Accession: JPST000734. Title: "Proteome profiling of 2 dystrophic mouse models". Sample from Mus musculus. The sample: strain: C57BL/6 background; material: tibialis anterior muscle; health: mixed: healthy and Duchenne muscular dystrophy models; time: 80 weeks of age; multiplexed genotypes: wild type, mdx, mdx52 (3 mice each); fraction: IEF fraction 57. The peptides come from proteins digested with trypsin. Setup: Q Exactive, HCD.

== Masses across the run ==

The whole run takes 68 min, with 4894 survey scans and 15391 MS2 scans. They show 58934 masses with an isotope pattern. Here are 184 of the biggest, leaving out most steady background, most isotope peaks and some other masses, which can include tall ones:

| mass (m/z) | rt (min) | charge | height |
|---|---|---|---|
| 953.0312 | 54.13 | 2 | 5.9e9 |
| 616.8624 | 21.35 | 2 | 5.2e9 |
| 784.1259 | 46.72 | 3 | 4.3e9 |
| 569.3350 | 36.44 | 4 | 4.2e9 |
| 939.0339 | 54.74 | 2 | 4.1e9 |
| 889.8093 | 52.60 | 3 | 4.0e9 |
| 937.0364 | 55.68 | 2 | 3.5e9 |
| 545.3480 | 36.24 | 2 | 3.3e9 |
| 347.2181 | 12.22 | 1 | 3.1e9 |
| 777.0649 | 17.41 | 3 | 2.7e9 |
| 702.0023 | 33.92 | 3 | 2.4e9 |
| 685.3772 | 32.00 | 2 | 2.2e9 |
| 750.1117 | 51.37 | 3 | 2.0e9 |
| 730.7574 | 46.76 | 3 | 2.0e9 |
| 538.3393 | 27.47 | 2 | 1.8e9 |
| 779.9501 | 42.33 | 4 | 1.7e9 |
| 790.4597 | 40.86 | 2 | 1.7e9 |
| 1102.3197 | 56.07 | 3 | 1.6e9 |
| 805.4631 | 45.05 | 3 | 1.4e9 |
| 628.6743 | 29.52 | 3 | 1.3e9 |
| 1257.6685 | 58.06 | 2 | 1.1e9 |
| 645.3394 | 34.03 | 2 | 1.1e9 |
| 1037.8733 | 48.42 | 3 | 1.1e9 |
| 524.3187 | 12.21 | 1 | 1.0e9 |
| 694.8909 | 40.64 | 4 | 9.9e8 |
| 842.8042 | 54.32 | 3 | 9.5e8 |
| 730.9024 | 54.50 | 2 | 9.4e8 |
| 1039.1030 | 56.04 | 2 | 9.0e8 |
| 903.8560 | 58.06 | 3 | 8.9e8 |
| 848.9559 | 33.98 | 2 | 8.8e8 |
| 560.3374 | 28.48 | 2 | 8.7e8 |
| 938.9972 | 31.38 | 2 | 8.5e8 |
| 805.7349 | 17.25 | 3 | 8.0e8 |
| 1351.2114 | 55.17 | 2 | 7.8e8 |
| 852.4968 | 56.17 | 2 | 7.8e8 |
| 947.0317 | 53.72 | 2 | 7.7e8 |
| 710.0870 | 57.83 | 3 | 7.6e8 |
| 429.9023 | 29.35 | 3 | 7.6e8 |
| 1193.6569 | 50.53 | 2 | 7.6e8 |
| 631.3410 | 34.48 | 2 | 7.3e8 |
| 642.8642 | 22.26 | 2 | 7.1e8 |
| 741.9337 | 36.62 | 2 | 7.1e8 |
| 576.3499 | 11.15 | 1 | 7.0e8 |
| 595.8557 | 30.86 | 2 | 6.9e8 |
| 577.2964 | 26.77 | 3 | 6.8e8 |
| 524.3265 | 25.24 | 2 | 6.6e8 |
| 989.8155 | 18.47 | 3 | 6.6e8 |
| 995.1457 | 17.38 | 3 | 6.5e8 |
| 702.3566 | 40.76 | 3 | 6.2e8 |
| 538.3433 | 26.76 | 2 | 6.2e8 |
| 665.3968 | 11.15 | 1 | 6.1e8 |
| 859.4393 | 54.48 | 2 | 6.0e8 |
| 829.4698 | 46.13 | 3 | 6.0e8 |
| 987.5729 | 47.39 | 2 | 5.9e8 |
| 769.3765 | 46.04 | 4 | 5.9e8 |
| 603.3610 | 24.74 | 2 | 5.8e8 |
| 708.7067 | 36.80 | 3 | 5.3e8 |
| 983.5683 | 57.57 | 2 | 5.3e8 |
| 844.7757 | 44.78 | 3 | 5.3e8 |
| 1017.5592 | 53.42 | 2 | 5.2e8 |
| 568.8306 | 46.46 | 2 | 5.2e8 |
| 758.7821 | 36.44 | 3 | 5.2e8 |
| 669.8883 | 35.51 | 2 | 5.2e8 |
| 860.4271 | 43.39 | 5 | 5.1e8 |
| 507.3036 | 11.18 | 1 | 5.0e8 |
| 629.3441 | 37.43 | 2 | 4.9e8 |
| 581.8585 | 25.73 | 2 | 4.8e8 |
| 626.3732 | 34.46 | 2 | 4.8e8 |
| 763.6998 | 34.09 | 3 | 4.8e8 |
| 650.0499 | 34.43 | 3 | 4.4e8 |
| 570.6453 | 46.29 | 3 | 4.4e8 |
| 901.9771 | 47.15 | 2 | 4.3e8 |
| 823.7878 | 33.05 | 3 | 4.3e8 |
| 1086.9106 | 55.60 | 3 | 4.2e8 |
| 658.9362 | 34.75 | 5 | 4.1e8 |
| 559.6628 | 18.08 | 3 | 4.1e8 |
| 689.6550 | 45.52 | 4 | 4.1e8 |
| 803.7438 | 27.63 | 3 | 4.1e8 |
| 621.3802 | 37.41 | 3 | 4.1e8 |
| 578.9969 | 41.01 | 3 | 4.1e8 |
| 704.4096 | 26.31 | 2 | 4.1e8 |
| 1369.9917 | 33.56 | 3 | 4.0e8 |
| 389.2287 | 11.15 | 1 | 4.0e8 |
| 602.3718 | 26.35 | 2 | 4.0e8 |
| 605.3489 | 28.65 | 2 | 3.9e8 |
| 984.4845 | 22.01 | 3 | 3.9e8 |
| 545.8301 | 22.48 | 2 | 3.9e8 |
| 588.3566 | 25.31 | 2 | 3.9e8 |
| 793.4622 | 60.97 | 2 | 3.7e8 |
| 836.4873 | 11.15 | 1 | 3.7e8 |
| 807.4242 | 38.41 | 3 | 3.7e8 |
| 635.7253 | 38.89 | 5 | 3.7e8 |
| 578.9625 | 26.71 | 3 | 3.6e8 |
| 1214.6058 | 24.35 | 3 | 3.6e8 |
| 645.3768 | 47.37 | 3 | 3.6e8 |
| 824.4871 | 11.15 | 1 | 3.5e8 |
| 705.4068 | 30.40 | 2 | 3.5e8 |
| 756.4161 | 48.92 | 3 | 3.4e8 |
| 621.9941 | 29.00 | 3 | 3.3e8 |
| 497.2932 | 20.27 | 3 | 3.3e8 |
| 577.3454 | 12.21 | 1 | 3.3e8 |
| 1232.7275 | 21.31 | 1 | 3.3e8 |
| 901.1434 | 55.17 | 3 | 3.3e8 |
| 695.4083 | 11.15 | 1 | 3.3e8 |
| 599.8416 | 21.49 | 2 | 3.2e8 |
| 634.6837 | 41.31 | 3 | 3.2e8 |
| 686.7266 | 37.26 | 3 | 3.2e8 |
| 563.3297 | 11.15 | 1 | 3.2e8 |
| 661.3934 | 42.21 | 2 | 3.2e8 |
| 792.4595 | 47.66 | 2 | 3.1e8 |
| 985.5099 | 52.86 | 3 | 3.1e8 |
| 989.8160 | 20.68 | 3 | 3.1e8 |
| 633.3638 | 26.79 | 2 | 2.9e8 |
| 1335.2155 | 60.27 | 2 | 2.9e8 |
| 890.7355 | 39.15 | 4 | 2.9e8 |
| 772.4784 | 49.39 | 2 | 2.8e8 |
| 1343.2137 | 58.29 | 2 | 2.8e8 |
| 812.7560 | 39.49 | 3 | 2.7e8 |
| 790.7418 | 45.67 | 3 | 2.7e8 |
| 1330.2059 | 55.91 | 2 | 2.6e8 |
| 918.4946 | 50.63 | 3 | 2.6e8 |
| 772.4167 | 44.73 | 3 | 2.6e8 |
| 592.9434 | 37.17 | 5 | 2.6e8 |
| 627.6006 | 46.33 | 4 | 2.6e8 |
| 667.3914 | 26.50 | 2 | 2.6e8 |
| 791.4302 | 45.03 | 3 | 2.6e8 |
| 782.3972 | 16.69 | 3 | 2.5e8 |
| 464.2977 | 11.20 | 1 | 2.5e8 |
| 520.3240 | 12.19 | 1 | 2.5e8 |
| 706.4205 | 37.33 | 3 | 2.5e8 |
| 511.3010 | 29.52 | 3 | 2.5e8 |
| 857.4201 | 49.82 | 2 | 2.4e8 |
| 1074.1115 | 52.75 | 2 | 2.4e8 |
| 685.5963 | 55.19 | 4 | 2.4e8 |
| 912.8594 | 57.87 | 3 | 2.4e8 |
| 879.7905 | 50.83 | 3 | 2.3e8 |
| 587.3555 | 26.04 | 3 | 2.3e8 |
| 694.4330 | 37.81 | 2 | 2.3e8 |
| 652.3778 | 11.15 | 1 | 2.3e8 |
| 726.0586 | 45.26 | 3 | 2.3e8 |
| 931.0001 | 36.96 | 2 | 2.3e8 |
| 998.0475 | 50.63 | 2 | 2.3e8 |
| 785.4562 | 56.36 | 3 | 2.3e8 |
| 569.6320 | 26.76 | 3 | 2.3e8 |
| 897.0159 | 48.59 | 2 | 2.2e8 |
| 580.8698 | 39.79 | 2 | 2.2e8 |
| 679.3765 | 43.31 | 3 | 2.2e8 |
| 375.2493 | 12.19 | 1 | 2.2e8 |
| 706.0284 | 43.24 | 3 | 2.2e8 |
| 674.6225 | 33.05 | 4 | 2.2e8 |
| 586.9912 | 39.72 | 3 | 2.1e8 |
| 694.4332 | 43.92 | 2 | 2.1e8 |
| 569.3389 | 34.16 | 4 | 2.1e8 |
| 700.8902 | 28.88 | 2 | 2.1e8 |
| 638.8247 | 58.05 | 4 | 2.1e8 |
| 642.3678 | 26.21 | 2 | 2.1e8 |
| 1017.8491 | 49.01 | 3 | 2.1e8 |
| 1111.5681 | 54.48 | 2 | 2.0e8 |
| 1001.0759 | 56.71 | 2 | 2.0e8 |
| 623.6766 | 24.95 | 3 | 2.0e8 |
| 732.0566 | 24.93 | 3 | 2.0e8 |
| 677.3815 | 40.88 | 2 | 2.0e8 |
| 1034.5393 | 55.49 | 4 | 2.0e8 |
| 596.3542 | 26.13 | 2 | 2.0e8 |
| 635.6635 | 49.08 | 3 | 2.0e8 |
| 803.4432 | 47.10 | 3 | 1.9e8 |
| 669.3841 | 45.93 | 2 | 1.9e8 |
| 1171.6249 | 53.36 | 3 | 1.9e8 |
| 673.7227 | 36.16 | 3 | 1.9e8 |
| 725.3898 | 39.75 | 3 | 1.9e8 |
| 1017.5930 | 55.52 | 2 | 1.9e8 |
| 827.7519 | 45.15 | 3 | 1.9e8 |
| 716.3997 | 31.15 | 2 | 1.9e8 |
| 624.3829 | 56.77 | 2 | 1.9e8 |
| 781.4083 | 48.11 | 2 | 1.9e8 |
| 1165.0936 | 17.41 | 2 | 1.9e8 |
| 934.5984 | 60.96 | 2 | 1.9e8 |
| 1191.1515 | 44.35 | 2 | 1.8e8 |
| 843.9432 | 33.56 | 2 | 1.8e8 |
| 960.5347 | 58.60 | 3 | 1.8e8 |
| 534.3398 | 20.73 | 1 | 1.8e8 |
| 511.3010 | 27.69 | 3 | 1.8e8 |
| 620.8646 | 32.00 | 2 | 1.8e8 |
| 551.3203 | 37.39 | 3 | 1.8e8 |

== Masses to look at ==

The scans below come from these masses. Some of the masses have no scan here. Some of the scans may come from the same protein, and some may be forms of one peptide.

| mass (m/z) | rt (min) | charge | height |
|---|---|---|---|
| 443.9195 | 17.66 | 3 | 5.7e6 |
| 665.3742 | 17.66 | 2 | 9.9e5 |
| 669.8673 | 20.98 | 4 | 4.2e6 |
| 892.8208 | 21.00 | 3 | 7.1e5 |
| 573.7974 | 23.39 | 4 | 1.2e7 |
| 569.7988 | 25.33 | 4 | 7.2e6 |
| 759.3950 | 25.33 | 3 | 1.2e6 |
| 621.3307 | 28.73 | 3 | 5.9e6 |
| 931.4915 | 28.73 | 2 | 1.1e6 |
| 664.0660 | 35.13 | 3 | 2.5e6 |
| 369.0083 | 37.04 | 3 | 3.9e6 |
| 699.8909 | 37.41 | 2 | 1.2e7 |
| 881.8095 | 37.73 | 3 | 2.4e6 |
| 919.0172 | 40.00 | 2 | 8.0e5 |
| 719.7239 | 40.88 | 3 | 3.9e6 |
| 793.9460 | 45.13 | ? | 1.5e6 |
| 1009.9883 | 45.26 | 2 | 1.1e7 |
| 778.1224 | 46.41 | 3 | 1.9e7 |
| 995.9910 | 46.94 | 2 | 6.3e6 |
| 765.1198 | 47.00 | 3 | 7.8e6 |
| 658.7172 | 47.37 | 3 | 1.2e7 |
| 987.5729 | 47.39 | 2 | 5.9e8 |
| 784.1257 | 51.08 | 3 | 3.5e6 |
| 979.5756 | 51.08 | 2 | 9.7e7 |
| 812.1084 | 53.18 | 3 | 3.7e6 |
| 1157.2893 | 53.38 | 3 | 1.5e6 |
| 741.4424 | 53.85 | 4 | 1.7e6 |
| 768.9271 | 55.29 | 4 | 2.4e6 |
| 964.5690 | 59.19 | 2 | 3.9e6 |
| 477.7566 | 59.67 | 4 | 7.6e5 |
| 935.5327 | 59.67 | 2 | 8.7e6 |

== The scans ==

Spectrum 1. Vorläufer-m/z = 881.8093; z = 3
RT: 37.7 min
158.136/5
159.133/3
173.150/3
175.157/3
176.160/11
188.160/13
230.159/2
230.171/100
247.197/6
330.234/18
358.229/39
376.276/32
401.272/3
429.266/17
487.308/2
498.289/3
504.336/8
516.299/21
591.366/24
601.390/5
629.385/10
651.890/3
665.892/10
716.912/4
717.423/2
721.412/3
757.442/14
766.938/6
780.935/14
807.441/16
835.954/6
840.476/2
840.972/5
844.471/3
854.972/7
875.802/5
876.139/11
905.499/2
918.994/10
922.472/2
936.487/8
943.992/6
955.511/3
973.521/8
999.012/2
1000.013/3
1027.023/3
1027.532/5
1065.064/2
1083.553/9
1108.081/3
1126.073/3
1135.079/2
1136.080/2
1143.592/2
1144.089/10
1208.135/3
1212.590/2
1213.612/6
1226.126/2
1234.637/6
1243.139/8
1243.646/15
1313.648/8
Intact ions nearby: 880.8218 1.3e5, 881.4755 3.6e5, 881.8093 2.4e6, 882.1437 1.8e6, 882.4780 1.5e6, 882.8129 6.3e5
Fragment assignments: 230.171 [cleaved tag] | 330.234 [a1] | 358.229 [b1] | 376.276 [y1] | 401.272 [a2] | 429.266 [b2] | 487.308 [y2-NH3] | 498.289 [b3-H2O] | 504.336 [y2] | 516.299 [b3] | 591.366 [y3] | 601.390 [a4] | 629.385 [b4] | 665.892 [b8^2] | 757.442 [b5] | 780.935 [b10^2] | 807.441 [y5] | 835.954 [y10^2] | 844.471 [b6] | 875.802 [parent-H2O^3] | 876.139 [parent-NH3^3] | 918.994 [b12^2] | 936.487 [y6] | 943.992 [y12^2] | 955.511 [b7-H2O] | 973.521 [b7] | 999.012 [y13-H2O^2] | 1027.023 [b14^2] | 1027.532 [b14^2 13C] | 1083.553 [y7] | 1108.081 [y15^2] | 1126.073 [b16-NH3^2] | 1135.079 [y16-NH3^2] | 1143.592 [y16^2] | 1212.590 [y8] | 1313.648 [y9]
Best hit: [TMT6plex]-QASLQSEK[TMT6plex]TEFESESQK[TMT6plex] (confident, 99%)
Source protein: Melanoma inhibitory activity protein 2 (Mia2, Q91ZV0)

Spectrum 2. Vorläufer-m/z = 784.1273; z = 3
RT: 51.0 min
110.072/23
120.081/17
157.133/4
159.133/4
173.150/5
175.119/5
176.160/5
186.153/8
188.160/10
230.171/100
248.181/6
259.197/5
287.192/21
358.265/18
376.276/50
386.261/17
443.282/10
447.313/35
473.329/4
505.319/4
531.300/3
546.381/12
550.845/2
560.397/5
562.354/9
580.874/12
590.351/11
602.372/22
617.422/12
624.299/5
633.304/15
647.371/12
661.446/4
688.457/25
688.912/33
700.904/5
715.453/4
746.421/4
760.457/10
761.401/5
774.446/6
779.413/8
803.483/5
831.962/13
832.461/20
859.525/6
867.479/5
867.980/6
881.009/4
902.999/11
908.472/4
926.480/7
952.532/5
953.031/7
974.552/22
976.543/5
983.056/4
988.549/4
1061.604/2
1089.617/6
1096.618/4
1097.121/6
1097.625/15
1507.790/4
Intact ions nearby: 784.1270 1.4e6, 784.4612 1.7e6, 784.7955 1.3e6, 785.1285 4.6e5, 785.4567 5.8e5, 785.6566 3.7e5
Fragment assignments: 120.081 [immonium F] | 230.171 [cleaved tag] | 259.197 [a1] | 287.192 [b1] | 358.265 [a2] | 376.276 [y1] | 386.261 [b2] | 443.282 [b3] | 447.313 [y2] | 546.381 [y3] | 562.354 [a4] | 580.874 [y7^2] | 590.351 [b4] | 617.422 [y4] | 647.371 [b5] | 688.457 [y5] | 688.912 [y9^2] | 746.421 [y10^2] | 760.457 [b6] | 774.446 [b11^2] | 803.483 [y6] | 831.962 [b12^2] | 832.461 [b12^2 13C] | 859.525 [b7] | 867.479 [b13^2] | 867.980 [b13^2 13C] | 881.009 [y13^2] | 902.999 [b14^2] | 952.532 [b15^2] | 953.031 [b15^2 13C] | 974.552 [b8] | 983.056 [y15^2]
Best hit: [TMT6plex]-GVGFGLVDSEK[TMT6plex]DAAVAK[TMT6plex] (confident, 99%)
Source protein: Calsequestrin-1 (Casq1, O09165)

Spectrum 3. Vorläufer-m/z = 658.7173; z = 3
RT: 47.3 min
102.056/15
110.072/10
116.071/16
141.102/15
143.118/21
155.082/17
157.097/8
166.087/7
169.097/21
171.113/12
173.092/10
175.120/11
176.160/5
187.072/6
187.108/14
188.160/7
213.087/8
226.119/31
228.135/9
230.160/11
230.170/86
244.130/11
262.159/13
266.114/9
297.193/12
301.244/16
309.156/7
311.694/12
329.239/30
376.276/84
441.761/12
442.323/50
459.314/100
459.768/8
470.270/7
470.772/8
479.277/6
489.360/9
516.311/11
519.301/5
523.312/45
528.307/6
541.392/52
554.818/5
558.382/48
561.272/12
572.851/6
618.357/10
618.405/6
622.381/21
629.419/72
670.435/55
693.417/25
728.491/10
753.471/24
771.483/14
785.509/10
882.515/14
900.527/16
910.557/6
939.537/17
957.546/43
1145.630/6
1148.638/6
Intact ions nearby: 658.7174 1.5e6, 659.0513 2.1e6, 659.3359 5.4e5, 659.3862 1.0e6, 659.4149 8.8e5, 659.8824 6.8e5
Fragment assignments: 102.056 [immonium E] | 141.102 [internal PA-CO] | 143.118 [internal VA-CO] | 155.082 [internal GP] | 157.097 [internal GV] | 169.097 [internal PA] | 171.113 [internal VA] | 187.072 [internal EG] | 226.119 [internal GPA] | 228.135 [internal AGV] | 230.160 [y2-CH4SO^2] | 230.170 [cleaved tag] | 262.159 [y2^2] | 301.244 [a1] | 311.694 [y3^2] | 329.239 [b1] | 376.276 [y1] | 442.323 [b2] | 459.314 [y2-CH4SO] | 523.312 [y2] | 541.392 [b3] | 558.382 [y3-CH4SO] | 622.381 [y3] | 629.419 [y4-CH4SO] | 670.435 [b4] | 693.417 [y4] | 728.491 [y5-CH4SO] | 753.471 [b5-H2O] | 771.483 [b5] | 785.509 [y6-CH4SO] | 882.515 [b6-H2O] | 900.527 [b6] | 939.537 [b7-H2O] | 957.546 [b7]
Best hit: [TMT6plex]-VLVETEGPAGVAVM[Oxidation]K[TMT6plex] (confident, 99%)
Source protein: Enoyl-CoA delta isomerase 1, mitochondrial (Eci1, P42125)

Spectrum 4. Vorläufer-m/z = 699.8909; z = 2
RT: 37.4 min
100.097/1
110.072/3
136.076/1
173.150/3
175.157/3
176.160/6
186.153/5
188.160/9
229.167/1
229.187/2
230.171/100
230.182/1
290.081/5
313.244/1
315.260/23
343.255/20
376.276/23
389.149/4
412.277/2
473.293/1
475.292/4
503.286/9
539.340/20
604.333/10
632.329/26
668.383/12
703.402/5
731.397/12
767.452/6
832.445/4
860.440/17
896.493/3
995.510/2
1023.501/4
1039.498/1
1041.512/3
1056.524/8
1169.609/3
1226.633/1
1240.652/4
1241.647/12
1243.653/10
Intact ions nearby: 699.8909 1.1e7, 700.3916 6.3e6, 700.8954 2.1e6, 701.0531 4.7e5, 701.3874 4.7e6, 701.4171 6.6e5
Fragment assignments: 136.076 [immonium Y] | 230.171 [cleaved tag] | 290.081 [internal C[Carbamidomethyl]E] | 315.260 [a1] | 343.255 [b1] | 376.276 [y1] | 389.149 [internal C[Carbamidomethyl]EV] | 475.292 [a2] | 503.286 [b2] | 539.340 [y2] | 604.333 [a3] | 632.329 [b3] | 668.383 [y3] | 703.402 [a4] | 731.397 [b4] | 767.452 [y4] | 832.445 [a5] | 860.440 [b5] | 896.493 [y5] | 995.510 [a6] | 1023.501 [b6] | 1039.498 [y6-NH3] | 1056.524 [y6]
Best hit: [TMT6plex]-IC[Carbamidomethyl]EVEYK[TMT6plex] (confident, 99%)
Source protein: Deoxynucleoside triphosphate triphosphohydrolase SAMHD1 (Samhd1, Q60710)

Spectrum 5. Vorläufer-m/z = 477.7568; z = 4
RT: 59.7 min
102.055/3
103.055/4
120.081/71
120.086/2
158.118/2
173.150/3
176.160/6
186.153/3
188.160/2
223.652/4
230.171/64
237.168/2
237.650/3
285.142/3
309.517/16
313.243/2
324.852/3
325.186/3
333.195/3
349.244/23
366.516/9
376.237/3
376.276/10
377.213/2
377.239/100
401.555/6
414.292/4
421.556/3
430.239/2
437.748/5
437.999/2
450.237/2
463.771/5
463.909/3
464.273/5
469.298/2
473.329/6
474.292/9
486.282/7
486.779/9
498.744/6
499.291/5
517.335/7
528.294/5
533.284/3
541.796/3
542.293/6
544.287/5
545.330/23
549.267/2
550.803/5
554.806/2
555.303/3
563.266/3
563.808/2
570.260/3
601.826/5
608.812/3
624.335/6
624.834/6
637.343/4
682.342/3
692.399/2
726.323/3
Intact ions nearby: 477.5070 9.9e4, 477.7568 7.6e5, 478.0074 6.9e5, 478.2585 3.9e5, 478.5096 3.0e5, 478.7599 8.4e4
Fragment assignments: 102.055 [immonium E] | 120.081 [immonium F] | 230.171 [cleaved tag] | 349.244 [a1] | 377.239 [b1] | 474.292 [b2] | 517.335 [a3] | 544.287 [y7^2] | 545.330 [b3] | 608.812 [y8^2] | 682.342 [y9^2] | 692.399 [b4]
Best hit: [TMT6plex]-FPAFELGFLQK[TMT6plex]D with a calcium ion in place of two protons (+37.947 Da); the site is not settled (unlikely, 25%)
Source protein: LanC-like protein 2 (Lancl2, Q9JJK2), if the peptide is right

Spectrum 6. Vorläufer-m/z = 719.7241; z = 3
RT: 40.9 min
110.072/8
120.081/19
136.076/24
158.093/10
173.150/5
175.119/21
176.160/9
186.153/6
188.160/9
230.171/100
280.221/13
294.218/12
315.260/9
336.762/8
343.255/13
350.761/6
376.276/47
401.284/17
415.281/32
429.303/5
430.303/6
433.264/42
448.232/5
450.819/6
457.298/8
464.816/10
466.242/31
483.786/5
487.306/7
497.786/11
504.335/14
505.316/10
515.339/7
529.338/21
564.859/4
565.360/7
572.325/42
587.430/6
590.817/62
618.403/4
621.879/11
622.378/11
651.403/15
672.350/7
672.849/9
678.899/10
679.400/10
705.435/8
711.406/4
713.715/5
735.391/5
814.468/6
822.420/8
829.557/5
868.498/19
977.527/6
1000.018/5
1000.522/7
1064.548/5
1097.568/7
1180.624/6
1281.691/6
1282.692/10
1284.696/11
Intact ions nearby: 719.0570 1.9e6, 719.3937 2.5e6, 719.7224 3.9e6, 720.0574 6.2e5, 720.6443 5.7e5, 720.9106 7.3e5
Fragment assignments: 120.081 [immonium F] | 136.076 [immonium Y] | 230.171 [cleaved tag] | 294.218 [b1^2] | 376.276 [y1] | 433.264 [b3^2] | 487.306 [y2-NH3] | 497.786 [b4^2] | 504.335 [y2] | 587.430 [b1] | 590.817 [b6^2] | 651.403 [y3] | 672.350 [b7^2] | 672.849 [b7^2 13C] | 713.715 [parent-H2O^3] | 814.468 [y4] | 977.527 [y5] | 1180.624 [b6]
Best hit: [TMT6plex]-K[TMT6plex]YDEADYYFQK[TMT6plex] (confident, 99%)
Source protein: Interferon-induced protein with tetratricopeptide repeats 2 (Ifit2, Q64112)

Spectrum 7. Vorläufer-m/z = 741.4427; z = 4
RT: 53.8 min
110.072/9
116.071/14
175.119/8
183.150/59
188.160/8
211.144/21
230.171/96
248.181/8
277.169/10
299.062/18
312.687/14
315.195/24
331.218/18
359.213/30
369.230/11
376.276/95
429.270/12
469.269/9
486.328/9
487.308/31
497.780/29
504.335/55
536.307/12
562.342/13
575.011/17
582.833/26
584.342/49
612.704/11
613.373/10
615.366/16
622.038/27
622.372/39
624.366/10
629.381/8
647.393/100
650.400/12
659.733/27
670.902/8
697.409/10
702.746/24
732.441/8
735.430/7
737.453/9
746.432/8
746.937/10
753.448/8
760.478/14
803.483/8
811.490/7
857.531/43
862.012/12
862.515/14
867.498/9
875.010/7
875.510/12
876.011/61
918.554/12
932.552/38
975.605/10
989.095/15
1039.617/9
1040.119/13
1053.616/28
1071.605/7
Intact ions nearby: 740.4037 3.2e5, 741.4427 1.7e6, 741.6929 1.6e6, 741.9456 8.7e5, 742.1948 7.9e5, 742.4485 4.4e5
Fragment assignments: 183.150 [internal PI-CO] | 211.144 [internal PI] | 230.171 [cleaved tag] | 315.195 [y3-H2O^2] | 331.218 [a1] | 359.213 [b1] | 376.276 [y1] | 429.270 [y5^2] | 486.328 [y2-H2O] | 487.308 [y2-NH3] | 504.335 [y2] | 536.307 [b5^2] | 584.342 [b11^3] | 622.038 [b12^3] | 622.372 [b12^3 13C] | 629.381 [y3-H2O] | 647.393 [y3] | 659.733 [b13^3] | 670.902 [b7^2] | 702.746 [b14^3] | 746.432 [b9-NH3^2] | 746.937 [b9-NH3^2 13C] | 760.478 [y4] | 811.490 [b10^2] | 857.531 [y5] | 867.498 [b11-NH3^2] | 876.011 [b11^2] | 932.552 [b12^2] | 989.095 [b13^2] | 1053.616 [b14^2] | 1071.605 [b5]
Best hit: [TMT6plex]-EPEK[TMT6plex]EIRPALELLEPIE[Methyl]QK[TMT6plex] (probable, 90%)
Source protein: Rab GDP dissociation inhibitor beta (Gdi2, Q61598)

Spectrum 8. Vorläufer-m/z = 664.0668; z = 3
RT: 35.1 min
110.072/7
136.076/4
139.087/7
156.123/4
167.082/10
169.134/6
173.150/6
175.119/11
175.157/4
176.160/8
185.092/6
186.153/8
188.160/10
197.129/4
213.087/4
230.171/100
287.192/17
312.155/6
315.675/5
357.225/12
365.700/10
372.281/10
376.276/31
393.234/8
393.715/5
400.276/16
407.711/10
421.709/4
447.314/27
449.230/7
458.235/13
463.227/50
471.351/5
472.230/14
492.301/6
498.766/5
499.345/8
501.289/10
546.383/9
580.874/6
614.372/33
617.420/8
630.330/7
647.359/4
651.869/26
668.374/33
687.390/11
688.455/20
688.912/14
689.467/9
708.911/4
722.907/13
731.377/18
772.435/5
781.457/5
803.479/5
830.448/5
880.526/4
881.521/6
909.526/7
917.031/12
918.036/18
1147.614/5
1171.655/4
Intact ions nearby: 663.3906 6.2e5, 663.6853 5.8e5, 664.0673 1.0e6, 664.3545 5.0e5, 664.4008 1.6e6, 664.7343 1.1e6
Relative to scan 2, this peptide measures about 360.18 Da lighter. The peaks in common include scan 2's y1, y2, y3, y4, y5, y6, y7^2 and y9^2. Moved by the same mass, divided by the ion's charge: scan 2's b6 to 400.276 (b2 here), b7 to 499.345 (b3 here), b8 to 614.372 (b4 here), b12^2 to 651.869 (b8^2 here), b13^2 to 687.390 (b9^2 here).
Fragment assignments: 230.171 [cleaved tag] | 287.192 [b1] | 372.281 [a2] | 376.276 [y1] | 400.276 [b2] | 447.314 [y2] | 471.351 [a3] | 499.345 [b3] | 546.383 [y3] | 580.874 [y7^2] | 614.372 [b4] | 617.420 [y4] | 651.869 [b8^2] | 687.390 [b9^2] | 688.455 [y5] | 688.912 [y9^2] | 722.907 [b10^2] | 772.435 [b11^2] | 803.479 [y6] | 830.448 [b6]
Best hit: [TMT6plex]-GLVDSEK[TMT6plex]DAAVAK[TMT6plex] (confident, 99%)
Source protein: Calsequestrin-1 (Casq1, O09165)

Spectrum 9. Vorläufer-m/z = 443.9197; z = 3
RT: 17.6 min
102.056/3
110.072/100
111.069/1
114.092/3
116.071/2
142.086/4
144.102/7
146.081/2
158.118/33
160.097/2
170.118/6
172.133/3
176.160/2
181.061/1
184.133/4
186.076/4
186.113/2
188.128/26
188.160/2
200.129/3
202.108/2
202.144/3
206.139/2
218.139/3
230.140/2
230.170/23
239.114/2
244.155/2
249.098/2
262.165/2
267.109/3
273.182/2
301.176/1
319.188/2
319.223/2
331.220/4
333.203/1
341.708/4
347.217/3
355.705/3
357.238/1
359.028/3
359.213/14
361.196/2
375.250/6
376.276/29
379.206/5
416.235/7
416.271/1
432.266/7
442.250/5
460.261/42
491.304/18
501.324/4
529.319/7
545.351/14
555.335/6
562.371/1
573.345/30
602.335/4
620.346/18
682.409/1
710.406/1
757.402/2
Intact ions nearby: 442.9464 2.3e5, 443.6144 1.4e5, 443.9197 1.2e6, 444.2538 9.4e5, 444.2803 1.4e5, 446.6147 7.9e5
Fragment assignments: 102.056 [immonium E] | 110.072 [immonium H] | 230.170 [cleaved tag] | 239.114 [internal HE-CO] | 249.098 [internal HE-H2O] | 267.109 [internal HE] | 331.220 [a1] | 355.705 [b4^2] | 359.213 [b1] | 376.276 [y1] | 379.206 [y4^2] | 432.266 [a2] | 442.250 [b2-H2O] | 460.261 [b2] | 491.304 [y2] | 545.351 [a3] | 555.335 [b3-H2O] | 573.345 [b3] | 602.335 [y3-H2O] | 620.346 [y3] | 682.409 [a4] | 710.406 [b4] | 757.402 [y4]
Best hit: [TMT6plex]-ETLHEDK[TMT6plex] (confident, 99%)
Source protein: Transport and Golgi organization protein 1 homolog (Mia3, Q8BI84)

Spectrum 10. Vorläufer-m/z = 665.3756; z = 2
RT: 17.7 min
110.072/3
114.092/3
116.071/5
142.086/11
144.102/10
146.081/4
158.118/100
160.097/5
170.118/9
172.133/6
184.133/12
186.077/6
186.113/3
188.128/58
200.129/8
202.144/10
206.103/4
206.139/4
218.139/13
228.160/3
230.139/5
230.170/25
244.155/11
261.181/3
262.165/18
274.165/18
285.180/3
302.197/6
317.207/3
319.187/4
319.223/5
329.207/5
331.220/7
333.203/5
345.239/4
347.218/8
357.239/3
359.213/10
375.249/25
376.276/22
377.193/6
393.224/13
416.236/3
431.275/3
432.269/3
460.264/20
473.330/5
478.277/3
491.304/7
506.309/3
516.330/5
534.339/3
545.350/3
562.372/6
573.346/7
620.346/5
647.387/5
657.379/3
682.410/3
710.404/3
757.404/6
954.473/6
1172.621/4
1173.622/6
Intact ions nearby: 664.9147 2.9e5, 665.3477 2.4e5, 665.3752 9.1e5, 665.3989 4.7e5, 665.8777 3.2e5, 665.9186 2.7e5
Same neutral mass as scan 9, at another charge and at about the same time. Recurring here: scan 9's b1, b2, b3, b4, y1, y2, y3 and y4.
Fragment assignments: 110.072 [immonium H] | 230.170 [cleaved tag] | 331.220 [a1] | 359.213 [b1] | 376.276 [y1] | 432.269 [a2] | 460.264 [b2] | 491.304 [y2] | 545.350 [a3] | 573.346 [b3] | 620.346 [y3] | 682.410 [a4] | 710.404 [b4] | 757.404 [y4] | 954.473 [b6]
Best hit: [TMT6plex]-ETLHEDK[TMT6plex] (confident, 99%)
Source protein: Transport and Golgi organization protein 1 homolog (Mia3, Q8BI84)

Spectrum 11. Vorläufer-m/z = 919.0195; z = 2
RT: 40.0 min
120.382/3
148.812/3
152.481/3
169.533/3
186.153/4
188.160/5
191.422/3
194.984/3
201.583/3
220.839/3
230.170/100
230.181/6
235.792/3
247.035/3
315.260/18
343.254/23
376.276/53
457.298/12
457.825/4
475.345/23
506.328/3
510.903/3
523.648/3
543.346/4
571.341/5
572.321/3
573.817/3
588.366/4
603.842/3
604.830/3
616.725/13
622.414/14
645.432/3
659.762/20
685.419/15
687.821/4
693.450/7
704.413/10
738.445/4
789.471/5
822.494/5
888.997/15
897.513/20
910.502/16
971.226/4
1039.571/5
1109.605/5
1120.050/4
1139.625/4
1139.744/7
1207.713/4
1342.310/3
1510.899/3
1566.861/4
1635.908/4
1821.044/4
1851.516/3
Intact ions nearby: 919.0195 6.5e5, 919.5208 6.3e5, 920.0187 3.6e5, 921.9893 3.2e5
Fragment assignments: 230.170 [cleaved tag] | 315.260 [a1] | 343.254 [b1] | 376.276 [y1] | 457.298 [b2] | 475.345 [y2] | 572.321 [b3] | 622.414 [y3] | 693.450 [y4] | 822.494 [y5] | 910.502 [parent-NH3^2] | 1109.605 [y8]
Best hit: [TMT6plex]-INN[Deamidated]RASEEAFVK[TMT6plex] (possible, 50%); [TMT6plex]-INNRASEEAFVK[TMT6plex] selected as M+1 (possible, 40%)
The 1 Da shift has two readings: isotope or deamidation.
Source protein: Isoform 2 of Clathrin light chain B (Cltb, Q6IRU5-2)

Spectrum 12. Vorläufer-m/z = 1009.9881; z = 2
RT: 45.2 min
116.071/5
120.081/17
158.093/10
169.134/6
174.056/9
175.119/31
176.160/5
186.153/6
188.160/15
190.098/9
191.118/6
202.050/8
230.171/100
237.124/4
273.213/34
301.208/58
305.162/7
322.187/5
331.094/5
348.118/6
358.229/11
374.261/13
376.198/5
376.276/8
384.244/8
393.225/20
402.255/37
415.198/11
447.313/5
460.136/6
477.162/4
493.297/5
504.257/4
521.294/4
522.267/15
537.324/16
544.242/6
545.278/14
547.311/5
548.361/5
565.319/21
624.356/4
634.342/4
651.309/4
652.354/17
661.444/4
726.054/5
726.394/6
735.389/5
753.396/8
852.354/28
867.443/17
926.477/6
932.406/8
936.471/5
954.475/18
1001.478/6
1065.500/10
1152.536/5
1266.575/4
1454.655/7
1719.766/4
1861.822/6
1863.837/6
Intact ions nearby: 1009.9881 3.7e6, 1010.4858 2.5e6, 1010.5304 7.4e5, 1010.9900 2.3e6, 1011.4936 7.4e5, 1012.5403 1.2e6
Fragment assignments: 120.081 [immonium F] | 158.093 [y1-NH3] | 175.119 [y1] | 230.171 [cleaved tag] | 273.213 [a1] | 301.208 [b1] | 305.162 [y2-NH3] | 322.187 [y2] | 348.118 [internal W[Dioxidation]E] | 374.261 [a2] | 376.198 [y3-NH3] | 384.244 [b2-H2O] | 393.225 [y3] | 402.255 [b2] | 415.198 [internal PVW[Dioxidation]] | 477.162 [internal W[Dioxidation]EE] | 504.257 [y4-H2O] | 522.267 [y4] | 537.324 [a3] | 544.242 [internal PVW[Dioxidation]E] | 547.311 [b3-H2O] | 565.319 [b3] | 624.356 [a4] | 634.342 [b4-H2O] | 651.309 [y5] | 652.354 [b4] | 735.389 [b5-H2O] | 753.396 [b5] | 852.354 [y6-NH3] | 867.443 [b6] | 926.477 [a7] | 936.471 [b7-H2O] | 954.475 [b7] | 1001.478 [parent-NH3^2] | 1065.500 [y8] | 1152.536 [y9] | 1266.575 [y10] | 1454.655 [y12]
Best hit: [TMT6plex]-ATYSTNSPVW[Dioxidation]EEAFR (probable, 90%)
Source protein: Extended synaptotagmin-1 (Esyt1, Q3U7R1)

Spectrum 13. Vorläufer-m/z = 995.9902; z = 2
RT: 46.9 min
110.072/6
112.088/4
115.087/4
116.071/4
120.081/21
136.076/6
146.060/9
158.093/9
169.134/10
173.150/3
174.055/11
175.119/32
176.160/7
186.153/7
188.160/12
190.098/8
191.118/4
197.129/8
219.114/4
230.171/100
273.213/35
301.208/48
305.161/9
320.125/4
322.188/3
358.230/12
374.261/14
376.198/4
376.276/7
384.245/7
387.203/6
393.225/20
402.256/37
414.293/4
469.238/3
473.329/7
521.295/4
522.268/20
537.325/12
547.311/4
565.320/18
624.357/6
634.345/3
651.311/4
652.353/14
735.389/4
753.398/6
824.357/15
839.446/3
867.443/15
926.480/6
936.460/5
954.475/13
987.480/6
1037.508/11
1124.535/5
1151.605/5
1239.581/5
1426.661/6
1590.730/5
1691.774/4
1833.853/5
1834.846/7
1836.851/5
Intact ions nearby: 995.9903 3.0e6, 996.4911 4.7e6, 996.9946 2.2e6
Against scan 12, this peptide measures about 28.00 Da lighter. Shared peaks include scan 12's b5, b6, b7, y1, y2, y3, y4 and y5. Moved by the same mass: scan 12's y8 to 1037.508, y9 to 1124.535, y12 to 1426.661.
Fragment assignments: 112.088 [immonium R-NH3] | 120.081 [immonium F] | 136.076 [immonium Y] | 158.093 [y1-NH3] | 169.134 [internal PV-CO] | 175.119 [y1] | 191.118 [internal AF-CO] | 197.129 [internal PV] | 219.114 [internal AF] | 230.171 [cleaved tag] | 273.213 [a1] | 301.208 [b1] | 305.161 [y2-NH3] | 320.125 [internal W[Trp->Kynurenin]E] | 322.188 [y2] | 374.261 [a2] | 376.198 [y3-NH3] | 384.245 [b2-H2O] | 387.203 [internal PVW[Trp->Kynurenin]] | 393.225 [y3] | 402.256 [b2] | 522.268 [y4] | 537.325 [a3] | 547.311 [b3-H2O] | 565.320 [b3] | 624.357 [a4] | 634.345 [b4-H2O] | 651.311 [y5] | 652.353 [b4] | 735.389 [b5-H2O] | 753.398 [b5] | 824.357 [y6-NH3] | 839.446 [a6] | 867.443 [b6] | 926.480 [a7] | 936.460 [b7-H2O] | 954.475 [b7] | 987.480 [parent-NH3^2] | 1037.508 [y8] | 1124.535 [y9] | 1426.661 [y12]
Best hit: [TMT6plex]-ATYSTNSPVW[Trp->Kynurenin]EEAFR (probable, 90%)
Source protein: Extended synaptotagmin-1 (Esyt1, Q3U7R1)

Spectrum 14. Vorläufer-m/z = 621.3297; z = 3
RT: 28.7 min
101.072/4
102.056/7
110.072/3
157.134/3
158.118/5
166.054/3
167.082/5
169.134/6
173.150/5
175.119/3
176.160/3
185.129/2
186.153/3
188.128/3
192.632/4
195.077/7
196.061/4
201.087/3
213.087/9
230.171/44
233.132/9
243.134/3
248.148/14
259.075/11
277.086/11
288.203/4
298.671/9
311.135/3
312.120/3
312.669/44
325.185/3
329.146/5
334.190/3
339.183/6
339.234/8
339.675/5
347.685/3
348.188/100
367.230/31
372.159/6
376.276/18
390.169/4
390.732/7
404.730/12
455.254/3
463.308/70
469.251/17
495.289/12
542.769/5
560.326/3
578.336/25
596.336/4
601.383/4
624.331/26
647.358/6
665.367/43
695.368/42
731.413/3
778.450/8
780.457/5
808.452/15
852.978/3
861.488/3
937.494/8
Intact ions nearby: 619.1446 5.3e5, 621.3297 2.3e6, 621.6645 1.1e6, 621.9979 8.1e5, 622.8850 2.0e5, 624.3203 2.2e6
Fragment assignments: 101.072 [immonium Q] | 102.056 [immonium E] | 110.072 [immonium H] | 157.134 [internal AL-CO] | 185.129 [internal AL] | 201.087 [internal EA] | 230.171 [cleaved tag] | 243.134 [internal LE] | 248.148 [b2^2] | 259.075 [internal EM[Oxidation]-H2O] | 277.086 [internal EM[Oxidation]] | 311.135 [internal QEA-H2O] | 312.669 [b3^2] | 329.146 [internal QEA] | 339.183 [b4-H2O^2] | 339.234 [a1] | 339.675 [b4-NH3^2] | 348.188 [b4^2] | 367.230 [b1] | 372.159 [internal LEM[Oxidation]-H2O] | 376.276 [y1] | 390.169 [internal LEM[Oxidation]] | 404.730 [b5^2] | 463.308 [y2] | 469.251 [b6^2] | 495.289 [b2] | 542.769 [b7^2] | 560.326 [y3-H2O] | 578.336 [y3] | 596.336 [a3] | 624.331 [b3] | 647.358 [y4-H2O] | 665.367 [y4] | 695.368 [b4] | 778.450 [y5] | 780.457 [a5] | 808.452 [b5] | 861.488 [y6-CH4SO] | 937.494 [b6]
Best hit: [TMT6plex]-HQEALEM[Oxidation]ISN[Deamidated]SK[TMT6plex] (confident, 99%)
Source protein: Secernin-3 (Scrn3, Q3TMH2)

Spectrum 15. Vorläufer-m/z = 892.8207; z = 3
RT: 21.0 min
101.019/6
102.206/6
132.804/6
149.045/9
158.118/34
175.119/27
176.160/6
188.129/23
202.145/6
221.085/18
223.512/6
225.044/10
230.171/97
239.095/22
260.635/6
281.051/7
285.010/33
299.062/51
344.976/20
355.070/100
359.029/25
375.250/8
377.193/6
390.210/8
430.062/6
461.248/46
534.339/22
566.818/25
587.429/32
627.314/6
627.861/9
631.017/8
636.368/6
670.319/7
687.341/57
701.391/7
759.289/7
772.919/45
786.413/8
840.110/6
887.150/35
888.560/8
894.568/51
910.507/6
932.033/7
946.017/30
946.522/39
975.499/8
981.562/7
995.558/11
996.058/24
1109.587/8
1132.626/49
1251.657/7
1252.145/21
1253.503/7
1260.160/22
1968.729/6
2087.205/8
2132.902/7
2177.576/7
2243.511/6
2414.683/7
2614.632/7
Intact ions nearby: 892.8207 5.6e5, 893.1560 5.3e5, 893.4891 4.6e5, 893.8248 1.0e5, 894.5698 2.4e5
Fragment assignments: 175.119 [y1] | 230.171 [cleaved tag] | 390.210 [y3] | 461.248 [y4] | 566.818 [b6^2] | 587.429 [b1] | 627.861 [y9-NH3^2] | 636.368 [y9^2] | 670.319 [y6-NH3] | 687.341 [y6] | 772.919 [y12^2] | 786.413 [y7] | 887.150 [parent-NH3^3] | 888.560 [b4] | 946.017 [b11^2] | 946.522 [b11^2 13C] | 995.558 [b12^2] | 996.058 [b12^2 13C] | 1132.626 [b6]
Best hit: [TMT6plex]-K[TMT6plex]ATEEDGSEQK[TMT6plex]VPEATNR (confident, 99%)
Source protein: Antithrombin-III (Serpinc1, P32261)

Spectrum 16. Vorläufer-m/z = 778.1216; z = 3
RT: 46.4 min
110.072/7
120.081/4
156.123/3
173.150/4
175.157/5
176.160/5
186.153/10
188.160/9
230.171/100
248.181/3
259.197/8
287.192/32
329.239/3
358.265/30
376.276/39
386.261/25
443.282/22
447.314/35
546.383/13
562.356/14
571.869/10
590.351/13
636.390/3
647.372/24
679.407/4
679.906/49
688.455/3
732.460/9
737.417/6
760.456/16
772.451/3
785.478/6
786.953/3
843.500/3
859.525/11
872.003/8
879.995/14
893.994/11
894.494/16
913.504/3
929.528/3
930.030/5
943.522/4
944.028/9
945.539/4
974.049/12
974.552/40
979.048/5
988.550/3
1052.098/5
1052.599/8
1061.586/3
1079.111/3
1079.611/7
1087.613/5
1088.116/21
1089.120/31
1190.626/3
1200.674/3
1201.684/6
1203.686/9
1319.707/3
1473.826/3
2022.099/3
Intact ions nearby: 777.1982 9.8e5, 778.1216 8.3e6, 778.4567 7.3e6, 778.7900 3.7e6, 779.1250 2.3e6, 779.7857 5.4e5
Relative to scan 2, this peptide measures about 18.02 Da lighter. Shared peaks include scan 2's b5, b6, b7, b8, y1, y2, y3 and y5. Moved by the same mass, divided by the ion's charge: scan 2's b14^2 to 893.994, b15^2 to 943.522, y6 to 785.478, y7^2 to 571.869, y9^2 to 679.906.
Fragment assignments: 120.081 [immonium F] | 230.171 [cleaved tag] | 259.197 [a1] | 287.192 [b1] | 358.265 [a2] | 376.276 [y1] | 386.261 [b2] | 443.282 [b3] | 447.314 [y2] | 546.383 [y3] | 562.356 [a4] | 571.869 [y7^2] | 590.351 [b4] | 636.390 [y8^2] | 647.372 [b5] | 679.906 [y9^2] | 688.455 [y5] | 732.460 [a6] | 737.417 [y10^2] | 760.456 [b6] | 772.451 [parent-NH3^3] | 785.478 [y6] | 786.953 [y11^2] | 843.500 [y12^2] | 859.525 [b7] | 872.003 [y13^2] | 893.994 [b14^2] | 894.494 [b14^2 13C] | 943.522 [b15^2] | 944.028 [b15^2 13C] | 945.539 [y14^2] | 974.049 [y15^2] | 974.552 [b8] | 979.048 [b16^2] | 1061.586 [b9] | 1190.626 [b10] | 1473.826 [y10]
Best hit: [TMT6plex]-GVGFGLVDSEK[TMT6plex]D[Dehydrated]AAVAK[TMT6plex] (probable, 90%)
Source protein: Calsequestrin-1 (Casq1, O09165)

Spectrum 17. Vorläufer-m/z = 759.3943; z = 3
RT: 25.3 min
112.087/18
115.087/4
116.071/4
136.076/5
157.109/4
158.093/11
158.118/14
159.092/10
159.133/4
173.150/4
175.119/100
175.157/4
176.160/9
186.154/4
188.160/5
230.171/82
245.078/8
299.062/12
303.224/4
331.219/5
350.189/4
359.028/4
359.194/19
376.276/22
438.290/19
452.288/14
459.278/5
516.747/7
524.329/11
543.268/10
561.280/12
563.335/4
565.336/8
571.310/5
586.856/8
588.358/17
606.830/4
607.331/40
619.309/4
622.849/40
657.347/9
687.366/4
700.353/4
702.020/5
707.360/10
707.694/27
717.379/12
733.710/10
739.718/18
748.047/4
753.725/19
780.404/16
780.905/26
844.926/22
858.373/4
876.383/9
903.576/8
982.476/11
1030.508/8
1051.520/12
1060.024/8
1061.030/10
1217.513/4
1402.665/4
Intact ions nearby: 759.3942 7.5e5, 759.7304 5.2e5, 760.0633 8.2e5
Fragment assignments: 112.087 [immonium R-NH3] | 157.109 [y1-H2O] | 158.093 [y1-NH3] | 159.092 [immonium W] | 175.119 [y1] | 230.171 [cleaved tag] | 303.224 [a1] | 331.219 [b1] | 350.189 [y5-H2O^2] | 359.194 [y5^2] | 452.288 [b4^2] | 459.278 [b2] | 516.747 [y8^2] | 543.268 [internal EWAR] | 565.336 [b6^2] | 571.310 [y4-NH3] | 622.849 [b7^2] | 687.366 [b8^2] | 700.353 [y5-NH3] | 717.379 [y5] | 753.725 [parent-NH3^3] | 780.404 [b10^2] | 780.905 [b10^2 13C] | 844.926 [b11^2] | 903.576 [b4]
Best hit: [TMT6plex]-TQSK[TMT6plex]PEDEADEWARR (confident, 99%)
Source protein: LIM domain-binding protein 3 (Ldb3, Q9JKS4)

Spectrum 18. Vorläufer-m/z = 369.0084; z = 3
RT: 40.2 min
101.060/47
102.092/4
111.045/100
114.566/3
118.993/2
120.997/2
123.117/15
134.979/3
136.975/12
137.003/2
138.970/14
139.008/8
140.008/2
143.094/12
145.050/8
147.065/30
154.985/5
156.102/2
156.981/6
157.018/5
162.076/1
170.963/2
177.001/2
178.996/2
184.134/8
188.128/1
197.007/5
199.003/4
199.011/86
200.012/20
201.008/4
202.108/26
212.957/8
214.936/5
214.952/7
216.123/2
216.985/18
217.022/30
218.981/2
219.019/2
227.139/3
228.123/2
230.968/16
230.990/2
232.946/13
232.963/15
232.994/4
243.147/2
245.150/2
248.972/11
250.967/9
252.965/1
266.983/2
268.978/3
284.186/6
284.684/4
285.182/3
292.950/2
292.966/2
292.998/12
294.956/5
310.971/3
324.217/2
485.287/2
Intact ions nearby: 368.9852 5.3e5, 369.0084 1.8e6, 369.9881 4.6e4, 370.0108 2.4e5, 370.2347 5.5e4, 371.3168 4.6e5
Fragment assignments: none made
Best hit: unassigned

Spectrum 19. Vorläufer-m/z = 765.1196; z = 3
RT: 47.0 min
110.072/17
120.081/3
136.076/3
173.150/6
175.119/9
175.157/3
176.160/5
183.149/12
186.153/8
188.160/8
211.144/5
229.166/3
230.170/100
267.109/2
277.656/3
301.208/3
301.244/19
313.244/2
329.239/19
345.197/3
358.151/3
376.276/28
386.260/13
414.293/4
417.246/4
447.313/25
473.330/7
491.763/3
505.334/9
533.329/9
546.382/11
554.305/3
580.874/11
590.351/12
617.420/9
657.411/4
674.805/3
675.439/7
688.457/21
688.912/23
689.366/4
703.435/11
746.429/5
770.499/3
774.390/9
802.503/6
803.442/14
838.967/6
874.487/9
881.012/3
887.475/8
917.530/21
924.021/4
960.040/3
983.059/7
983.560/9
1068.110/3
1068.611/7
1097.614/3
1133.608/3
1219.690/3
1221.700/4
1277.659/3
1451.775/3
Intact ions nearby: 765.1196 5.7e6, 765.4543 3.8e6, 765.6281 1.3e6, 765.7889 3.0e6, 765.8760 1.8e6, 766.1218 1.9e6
Compared with scan 2, the neutral mass is about 57.02 Da lighter. Shared peaks include that scan's y3, y4, y5, y7^2, y9^2, y10^2, y13^2 and y15^2. Shifted by that mass: that scan's b2 to 329.239 (b1 here), b3 to 386.260 (b2 here), b4 to 533.329 (b3 here), b5 to 590.351 (b4 here), b6 to 703.435 (b5 here).
Fragment assignments: 120.081 [immonium F] | 230.170 [cleaved tag] | 301.244 [a1] | 329.239 [b1] | 376.276 [y1] | 386.260 [b2] | 447.313 [y2] | 505.334 [a3] | 533.329 [b3] | 546.382 [y3] | 580.874 [y7^2] | 590.351 [b4] | 617.420 [y4] | 675.439 [a5] | 688.457 [y5] | 688.912 [y9^2] | 689.366 [internal DSEK[TMT6plex]] | 703.435 [b5] | 746.429 [y10^2] | 802.503 [b6] | 803.442 [b11^2] | 838.967 [b12^2] | 874.487 [b13^2] | 881.012 [y13^2] | 917.530 [b7] | 924.021 [b14^2] | 983.059 [y15^2] | 983.560 [y15^2 13C] | 1133.608 [b9]
Best hit: [TMT6plex]-VGFGLVDSEK[TMT6plex]DAAVAK[TMT6plex] (confident, 99%)
Source protein: Calsequestrin-1 (Casq1, O09165)

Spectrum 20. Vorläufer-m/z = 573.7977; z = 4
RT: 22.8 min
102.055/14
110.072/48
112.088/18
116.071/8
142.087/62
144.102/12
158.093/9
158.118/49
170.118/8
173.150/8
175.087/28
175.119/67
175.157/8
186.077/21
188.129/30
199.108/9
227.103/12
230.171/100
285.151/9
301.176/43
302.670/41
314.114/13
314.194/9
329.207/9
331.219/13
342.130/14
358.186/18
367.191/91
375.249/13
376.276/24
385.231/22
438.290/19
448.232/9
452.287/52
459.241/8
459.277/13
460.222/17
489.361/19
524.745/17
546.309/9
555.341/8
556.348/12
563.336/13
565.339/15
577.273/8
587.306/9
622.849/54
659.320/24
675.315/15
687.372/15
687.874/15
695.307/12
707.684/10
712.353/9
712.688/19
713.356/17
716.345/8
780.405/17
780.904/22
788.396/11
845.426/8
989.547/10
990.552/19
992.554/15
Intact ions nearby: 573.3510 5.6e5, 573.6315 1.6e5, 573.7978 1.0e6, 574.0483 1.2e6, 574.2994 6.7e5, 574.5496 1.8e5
Compared with scan 17, this peptide measures about 16.00 Da heavier. Shared peaks include scan 17's b1, b2, b4^2, b6^2, b7^2, b8^2, b10^2 and y1. Moved by the same mass, divided by the ion's charge: that scan's y5^2 to 367.191, y8^2 to 524.745.
Fragment assignments: 102.055 [immonium E] | 112.088 [immonium R-NH3] | 158.093 [y1-NH3] | 175.119 [y1] | 230.171 [cleaved tag] | 302.670 [y4^2] | 314.194 [y2-NH3] | 331.219 [b1] | 342.130 [internal PED] | 358.186 [y5-H2O^2] | 367.191 [y5^2] | 385.231 [y3-NH3] | 452.287 [b4^2] | 459.277 [b2] | 460.222 [y7^2] | 524.745 [y8^2] | 546.309 [b3] | 565.339 [b6^2] | 587.306 [y4-NH3] | 622.849 [b7^2] | 687.372 [b8^2] | 687.874 [b8^2 13C] | 695.307 [y11^2] | 716.345 [y5-NH3] | 780.405 [b10^2] | 780.904 [b10^2 13C]
Best hit: [TMT6plex]-TQSK[TMT6plex]PEDEADEW[Oxidation]ARR (likely, 75%)
Source protein: LIM domain-binding protein 3 (Ldb3, Q9JKS4), if the peptide is right

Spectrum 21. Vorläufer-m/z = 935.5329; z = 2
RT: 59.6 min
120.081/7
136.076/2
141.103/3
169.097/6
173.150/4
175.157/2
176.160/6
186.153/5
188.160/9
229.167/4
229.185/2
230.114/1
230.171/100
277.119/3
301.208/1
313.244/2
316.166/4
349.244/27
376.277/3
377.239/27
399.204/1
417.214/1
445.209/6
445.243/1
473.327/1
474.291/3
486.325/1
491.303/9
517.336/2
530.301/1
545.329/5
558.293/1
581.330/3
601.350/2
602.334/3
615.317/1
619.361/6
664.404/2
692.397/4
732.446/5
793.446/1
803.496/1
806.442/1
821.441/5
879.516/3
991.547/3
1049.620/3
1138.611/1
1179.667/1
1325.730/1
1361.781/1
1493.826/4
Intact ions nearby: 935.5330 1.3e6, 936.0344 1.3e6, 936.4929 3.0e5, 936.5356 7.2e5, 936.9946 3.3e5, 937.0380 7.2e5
Fragment assignments: 120.081 [immonium F] | 141.103 [internal PA-CO] | 169.097 [internal PA] | 230.171 [cleaved tag] | 277.119 [internal FE] | 316.166 [internal PAF] | 349.244 [a1] | 377.239 [b1] | 445.209 [internal PAFE] | 474.291 [b2] | 486.325 [internal QK[TMT6plex]] | 491.303 [y2] | 517.336 [a3] | 545.329 [b3] | 558.293 [internal PAFEL] | 601.350 [y3-H2O] | 602.334 [y3-NH3] | 615.317 [internal PAFELG] | 619.361 [y3] | 664.404 [a4] | 692.397 [b4] | 732.446 [y4] | 793.446 [a5] | 821.441 [b5] | 879.516 [y5] | 991.547 [b7] | 1049.620 [y7] | 1138.611 [b8] | 1325.730 [y9] | 1493.826 [y11]
Best hit: [TMT6plex]-FPAFELGFLQK[TMT6plex]D (confident, 99%)
Source protein: LanC-like protein 2 (Lancl2, Q9JJK2)

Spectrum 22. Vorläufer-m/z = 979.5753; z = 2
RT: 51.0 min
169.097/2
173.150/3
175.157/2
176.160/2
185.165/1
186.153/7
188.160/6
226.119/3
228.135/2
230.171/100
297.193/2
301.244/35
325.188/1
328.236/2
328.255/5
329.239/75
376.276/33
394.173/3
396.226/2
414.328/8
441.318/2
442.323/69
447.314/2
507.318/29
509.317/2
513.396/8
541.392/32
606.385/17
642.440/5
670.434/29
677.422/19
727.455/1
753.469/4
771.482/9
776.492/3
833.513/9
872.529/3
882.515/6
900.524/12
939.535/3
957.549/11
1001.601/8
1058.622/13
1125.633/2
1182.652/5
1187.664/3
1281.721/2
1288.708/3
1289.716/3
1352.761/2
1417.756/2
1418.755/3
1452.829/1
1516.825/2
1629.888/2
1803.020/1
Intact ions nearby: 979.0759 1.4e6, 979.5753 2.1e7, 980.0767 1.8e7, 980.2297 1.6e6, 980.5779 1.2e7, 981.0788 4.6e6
Compared with scan 3, the neutral mass is about 15.99 Da lighter. The peaks in common include that scan's b1, b2, b3, b4, b5, b6, b7 and y1. Moved by the same mass: scan 3's y2 to 507.318, y3 to 606.385, y4 to 677.422.
Fragment assignments: 169.097 [internal PA] | 226.119 [internal GPA] | 228.135 [internal AGV] | 230.171 [cleaved tag] | 301.244 [a1] | 325.188 [internal PAGV] | 329.239 [b1] | 376.276 [y1] | 396.226 [internal PAGVA] | 414.328 [a2] | 442.323 [b2] | 507.318 [y2] | 513.396 [a3] | 541.392 [b3] | 606.385 [y3] | 642.440 [a4] | 670.434 [b4] | 677.422 [y4] | 753.469 [b5-H2O] | 771.482 [b5] | 776.492 [y5] | 833.513 [y6] | 872.529 [a6] | 882.515 [b6-H2O] | 900.524 [b6] | 939.535 [b7-H2O] | 957.549 [b7] | 1001.601 [y8] | 1058.622 [y9] | 1125.633 [b9] | 1182.652 [b10] | 1187.664 [y10] | 1281.721 [b11] | 1288.708 [y11] | 1289.716 [y11 13C] | 1352.761 [b12] | 1417.756 [y12] | 1418.755 [y12 13C] | 1516.825 [y13]
Best hit: [TMT6plex]-VLVETEGPAGVAVMK[TMT6plex] (confident, 99%)
Source protein: Enoyl-CoA delta isomerase 1, mitochondrial (Eci1, P42125)

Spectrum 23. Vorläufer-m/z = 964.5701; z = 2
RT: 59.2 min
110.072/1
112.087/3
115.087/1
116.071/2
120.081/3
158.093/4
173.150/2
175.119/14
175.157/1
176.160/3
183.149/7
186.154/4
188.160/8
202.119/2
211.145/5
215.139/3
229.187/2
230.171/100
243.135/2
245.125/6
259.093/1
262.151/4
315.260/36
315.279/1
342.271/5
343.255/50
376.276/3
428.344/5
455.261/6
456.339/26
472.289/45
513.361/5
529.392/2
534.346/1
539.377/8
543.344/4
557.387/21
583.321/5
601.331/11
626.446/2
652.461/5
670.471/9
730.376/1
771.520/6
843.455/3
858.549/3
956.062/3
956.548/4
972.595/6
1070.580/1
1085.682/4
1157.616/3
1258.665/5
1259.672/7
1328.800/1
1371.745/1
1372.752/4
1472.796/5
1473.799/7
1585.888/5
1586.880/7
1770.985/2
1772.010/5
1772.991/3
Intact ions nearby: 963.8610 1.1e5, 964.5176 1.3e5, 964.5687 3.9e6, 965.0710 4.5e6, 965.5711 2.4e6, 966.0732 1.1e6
Fragment assignments: 112.087 [immonium R-NH3] | 158.093 [y1-NH3] | 175.119 [y1] | 183.149 [internal PL-CO] | 211.145 [internal PL] | 215.139 [internal LT] | 230.171 [cleaved tag] | 243.135 [internal LE] | 245.125 [y2-NH3] | 259.093 [internal EE] | 262.151 [y2] | 315.260 [a1] | 343.255 [b1] | 428.344 [a2] | 455.261 [y4-NH3] | 456.339 [b2] | 472.289 [y4] | 529.392 [a3] | 539.377 [b3-H2O] | 557.387 [b3] | 583.321 [y5-H2O] | 601.331 [y5] | 652.461 [b4-H2O] | 670.471 [b4] | 730.376 [y6] | 771.520 [b5] | 843.455 [y7] | 858.549 [b6] | 956.062 [parent-NH3^2] | 956.548 [y8] | 972.595 [b7] | 1070.580 [y9] | 1085.682 [b8] | 1157.616 [y10] | 1258.665 [y11] | 1259.672 [y11 13C] | 1371.745 [y12] | 1472.796 [y13] | 1473.799 [y13 13C] | 1585.888 [y14] | 1586.880 [y14 13C]
Best hit: [TMT6plex]-ILTLTSNLLEEPLSR (confident, 99%)
Source protein: Interferon-induced very large GTPase 1 (Gvin1, Q80SU7)

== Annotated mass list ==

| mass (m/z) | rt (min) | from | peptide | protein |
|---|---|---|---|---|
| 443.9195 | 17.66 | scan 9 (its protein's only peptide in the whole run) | [TMT6plex]-ETLHEDK[TMT6plex] | Mia3 (rests on one peptide) |
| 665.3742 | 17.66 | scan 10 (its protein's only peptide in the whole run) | [TMT6plex]-ETLHEDK[TMT6plex] | Mia3 (rests on one peptide) |
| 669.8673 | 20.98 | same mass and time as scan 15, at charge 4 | [TMT6plex]-K[TMT6plex]ATEEDGSEQK[TMT6plex]VPEATNR | Serpinc1 |
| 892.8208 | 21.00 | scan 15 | [TMT6plex]-K[TMT6plex]ATEEDGSEQK[TMT6plex]VPEATNR | Serpinc1 |
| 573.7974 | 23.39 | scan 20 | [TMT6plex]-TQSK[TMT6plex]PEDEADEW[Oxidation]ARR (uncertain) | Ldb3, if the peptide is right |
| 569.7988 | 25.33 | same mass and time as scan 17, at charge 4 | [TMT6plex]-TQSK[TMT6plex]PEDEADEWARR | Ldb3 |
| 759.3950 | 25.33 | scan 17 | [TMT6plex]-TQSK[TMT6plex]PEDEADEWARR | Ldb3 |
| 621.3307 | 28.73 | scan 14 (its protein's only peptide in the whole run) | [TMT6plex]-HQEALEM[Oxidation]ISN[Deamidated]SK[TMT6plex] | Scrn3 (rests on one peptide) |
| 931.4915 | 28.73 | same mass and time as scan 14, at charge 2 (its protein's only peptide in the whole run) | [TMT6plex]-HQEALEM[Oxidation]ISN[Deamidated]SK[TMT6plex] | Scrn3 (rests on one peptide) |
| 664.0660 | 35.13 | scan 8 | [TMT6plex]-GLVDSEK[TMT6plex]DAAVAK[TMT6plex] | Casq1 |
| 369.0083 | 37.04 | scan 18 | unknown | - |
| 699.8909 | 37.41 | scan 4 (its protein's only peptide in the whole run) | [TMT6plex]-IC[Carbamidomethyl]EVEYK[TMT6plex] | Samhd1 (rests on one peptide) |
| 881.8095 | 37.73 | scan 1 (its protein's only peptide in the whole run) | [TMT6plex]-QASLQSEK[TMT6plex]TEFESESQK[TMT6plex] | Mia2 (rests on one peptide) |
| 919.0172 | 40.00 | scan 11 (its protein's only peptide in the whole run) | [TMT6plex]-INN[Deamidated]RASEEAFVK[TMT6plex] (uncertain) | Cltb (rests on one peptide) |
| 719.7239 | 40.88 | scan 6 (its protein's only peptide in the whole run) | [TMT6plex]-K[TMT6plex]YDEADYYFQK[TMT6plex] | Ifit2 (rests on one peptide) |
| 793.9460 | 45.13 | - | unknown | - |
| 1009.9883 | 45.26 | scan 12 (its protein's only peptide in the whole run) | [TMT6plex]-ATYSTNSPVW[Dioxidation]EEAFR | Esyt1 (rests on one peptide) |
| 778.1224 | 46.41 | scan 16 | [TMT6plex]-GVGFGLVDSEK[TMT6plex]D[Dehydrated]AAVAK[TMT6plex] | Casq1 |
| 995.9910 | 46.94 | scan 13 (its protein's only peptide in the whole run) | [TMT6plex]-ATYSTNSPVW[Trp->Kynurenin]EEAFR | Esyt1 (rests on one peptide) |
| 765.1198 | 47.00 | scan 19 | [TMT6plex]-VGFGLVDSEK[TMT6plex]DAAVAK[TMT6plex] | Casq1 |
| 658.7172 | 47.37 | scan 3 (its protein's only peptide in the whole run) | [TMT6plex]-VLVETEGPAGVAVM[Oxidation]K[TMT6plex] | Eci1 (rests on one peptide) |
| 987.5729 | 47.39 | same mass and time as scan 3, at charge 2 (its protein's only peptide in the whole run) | [TMT6plex]-VLVETEGPAGVAVM[Oxidation]K[TMT6plex] | Eci1 (rests on one peptide) |
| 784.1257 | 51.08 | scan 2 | [TMT6plex]-GVGFGLVDSEK[TMT6plex]DAAVAK[TMT6plex] | Casq1 |
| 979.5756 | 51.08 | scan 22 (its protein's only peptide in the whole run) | [TMT6plex]-VLVETEGPAGVAVMK[TMT6plex] | Eci1 (rests on one peptide) |
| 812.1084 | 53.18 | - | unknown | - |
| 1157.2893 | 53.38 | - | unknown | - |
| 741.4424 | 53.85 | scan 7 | [TMT6plex]-EPEK[TMT6plex]EIRPALELLEPIE[Methyl]QK[TMT6plex] | Gdi2 |
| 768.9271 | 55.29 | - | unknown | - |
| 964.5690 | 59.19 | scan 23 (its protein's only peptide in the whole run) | [TMT6plex]-ILTLTSNLLEEPLSR | Gvin1 (rests on one peptide) |
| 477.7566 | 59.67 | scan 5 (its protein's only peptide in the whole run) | [TMT6plex]-FPAFELGFLQK[TMT6plex]D + a calcium ion in place of two protons (+37.947 Da) (site open) (only a guess) | Lancl2, if the peptide is right (rests on one peptide) |
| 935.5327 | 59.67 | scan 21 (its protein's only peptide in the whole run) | [TMT6plex]-FPAFELGFLQK[TMT6plex]D | Lancl2 (rests on one peptide) |

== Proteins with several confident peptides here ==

- Scans 2, 8, 16 and 19: 3 peptides of Calsequestrin-1 (Casq1, O09165). These scans cover residues 103-119 of its 405 residues.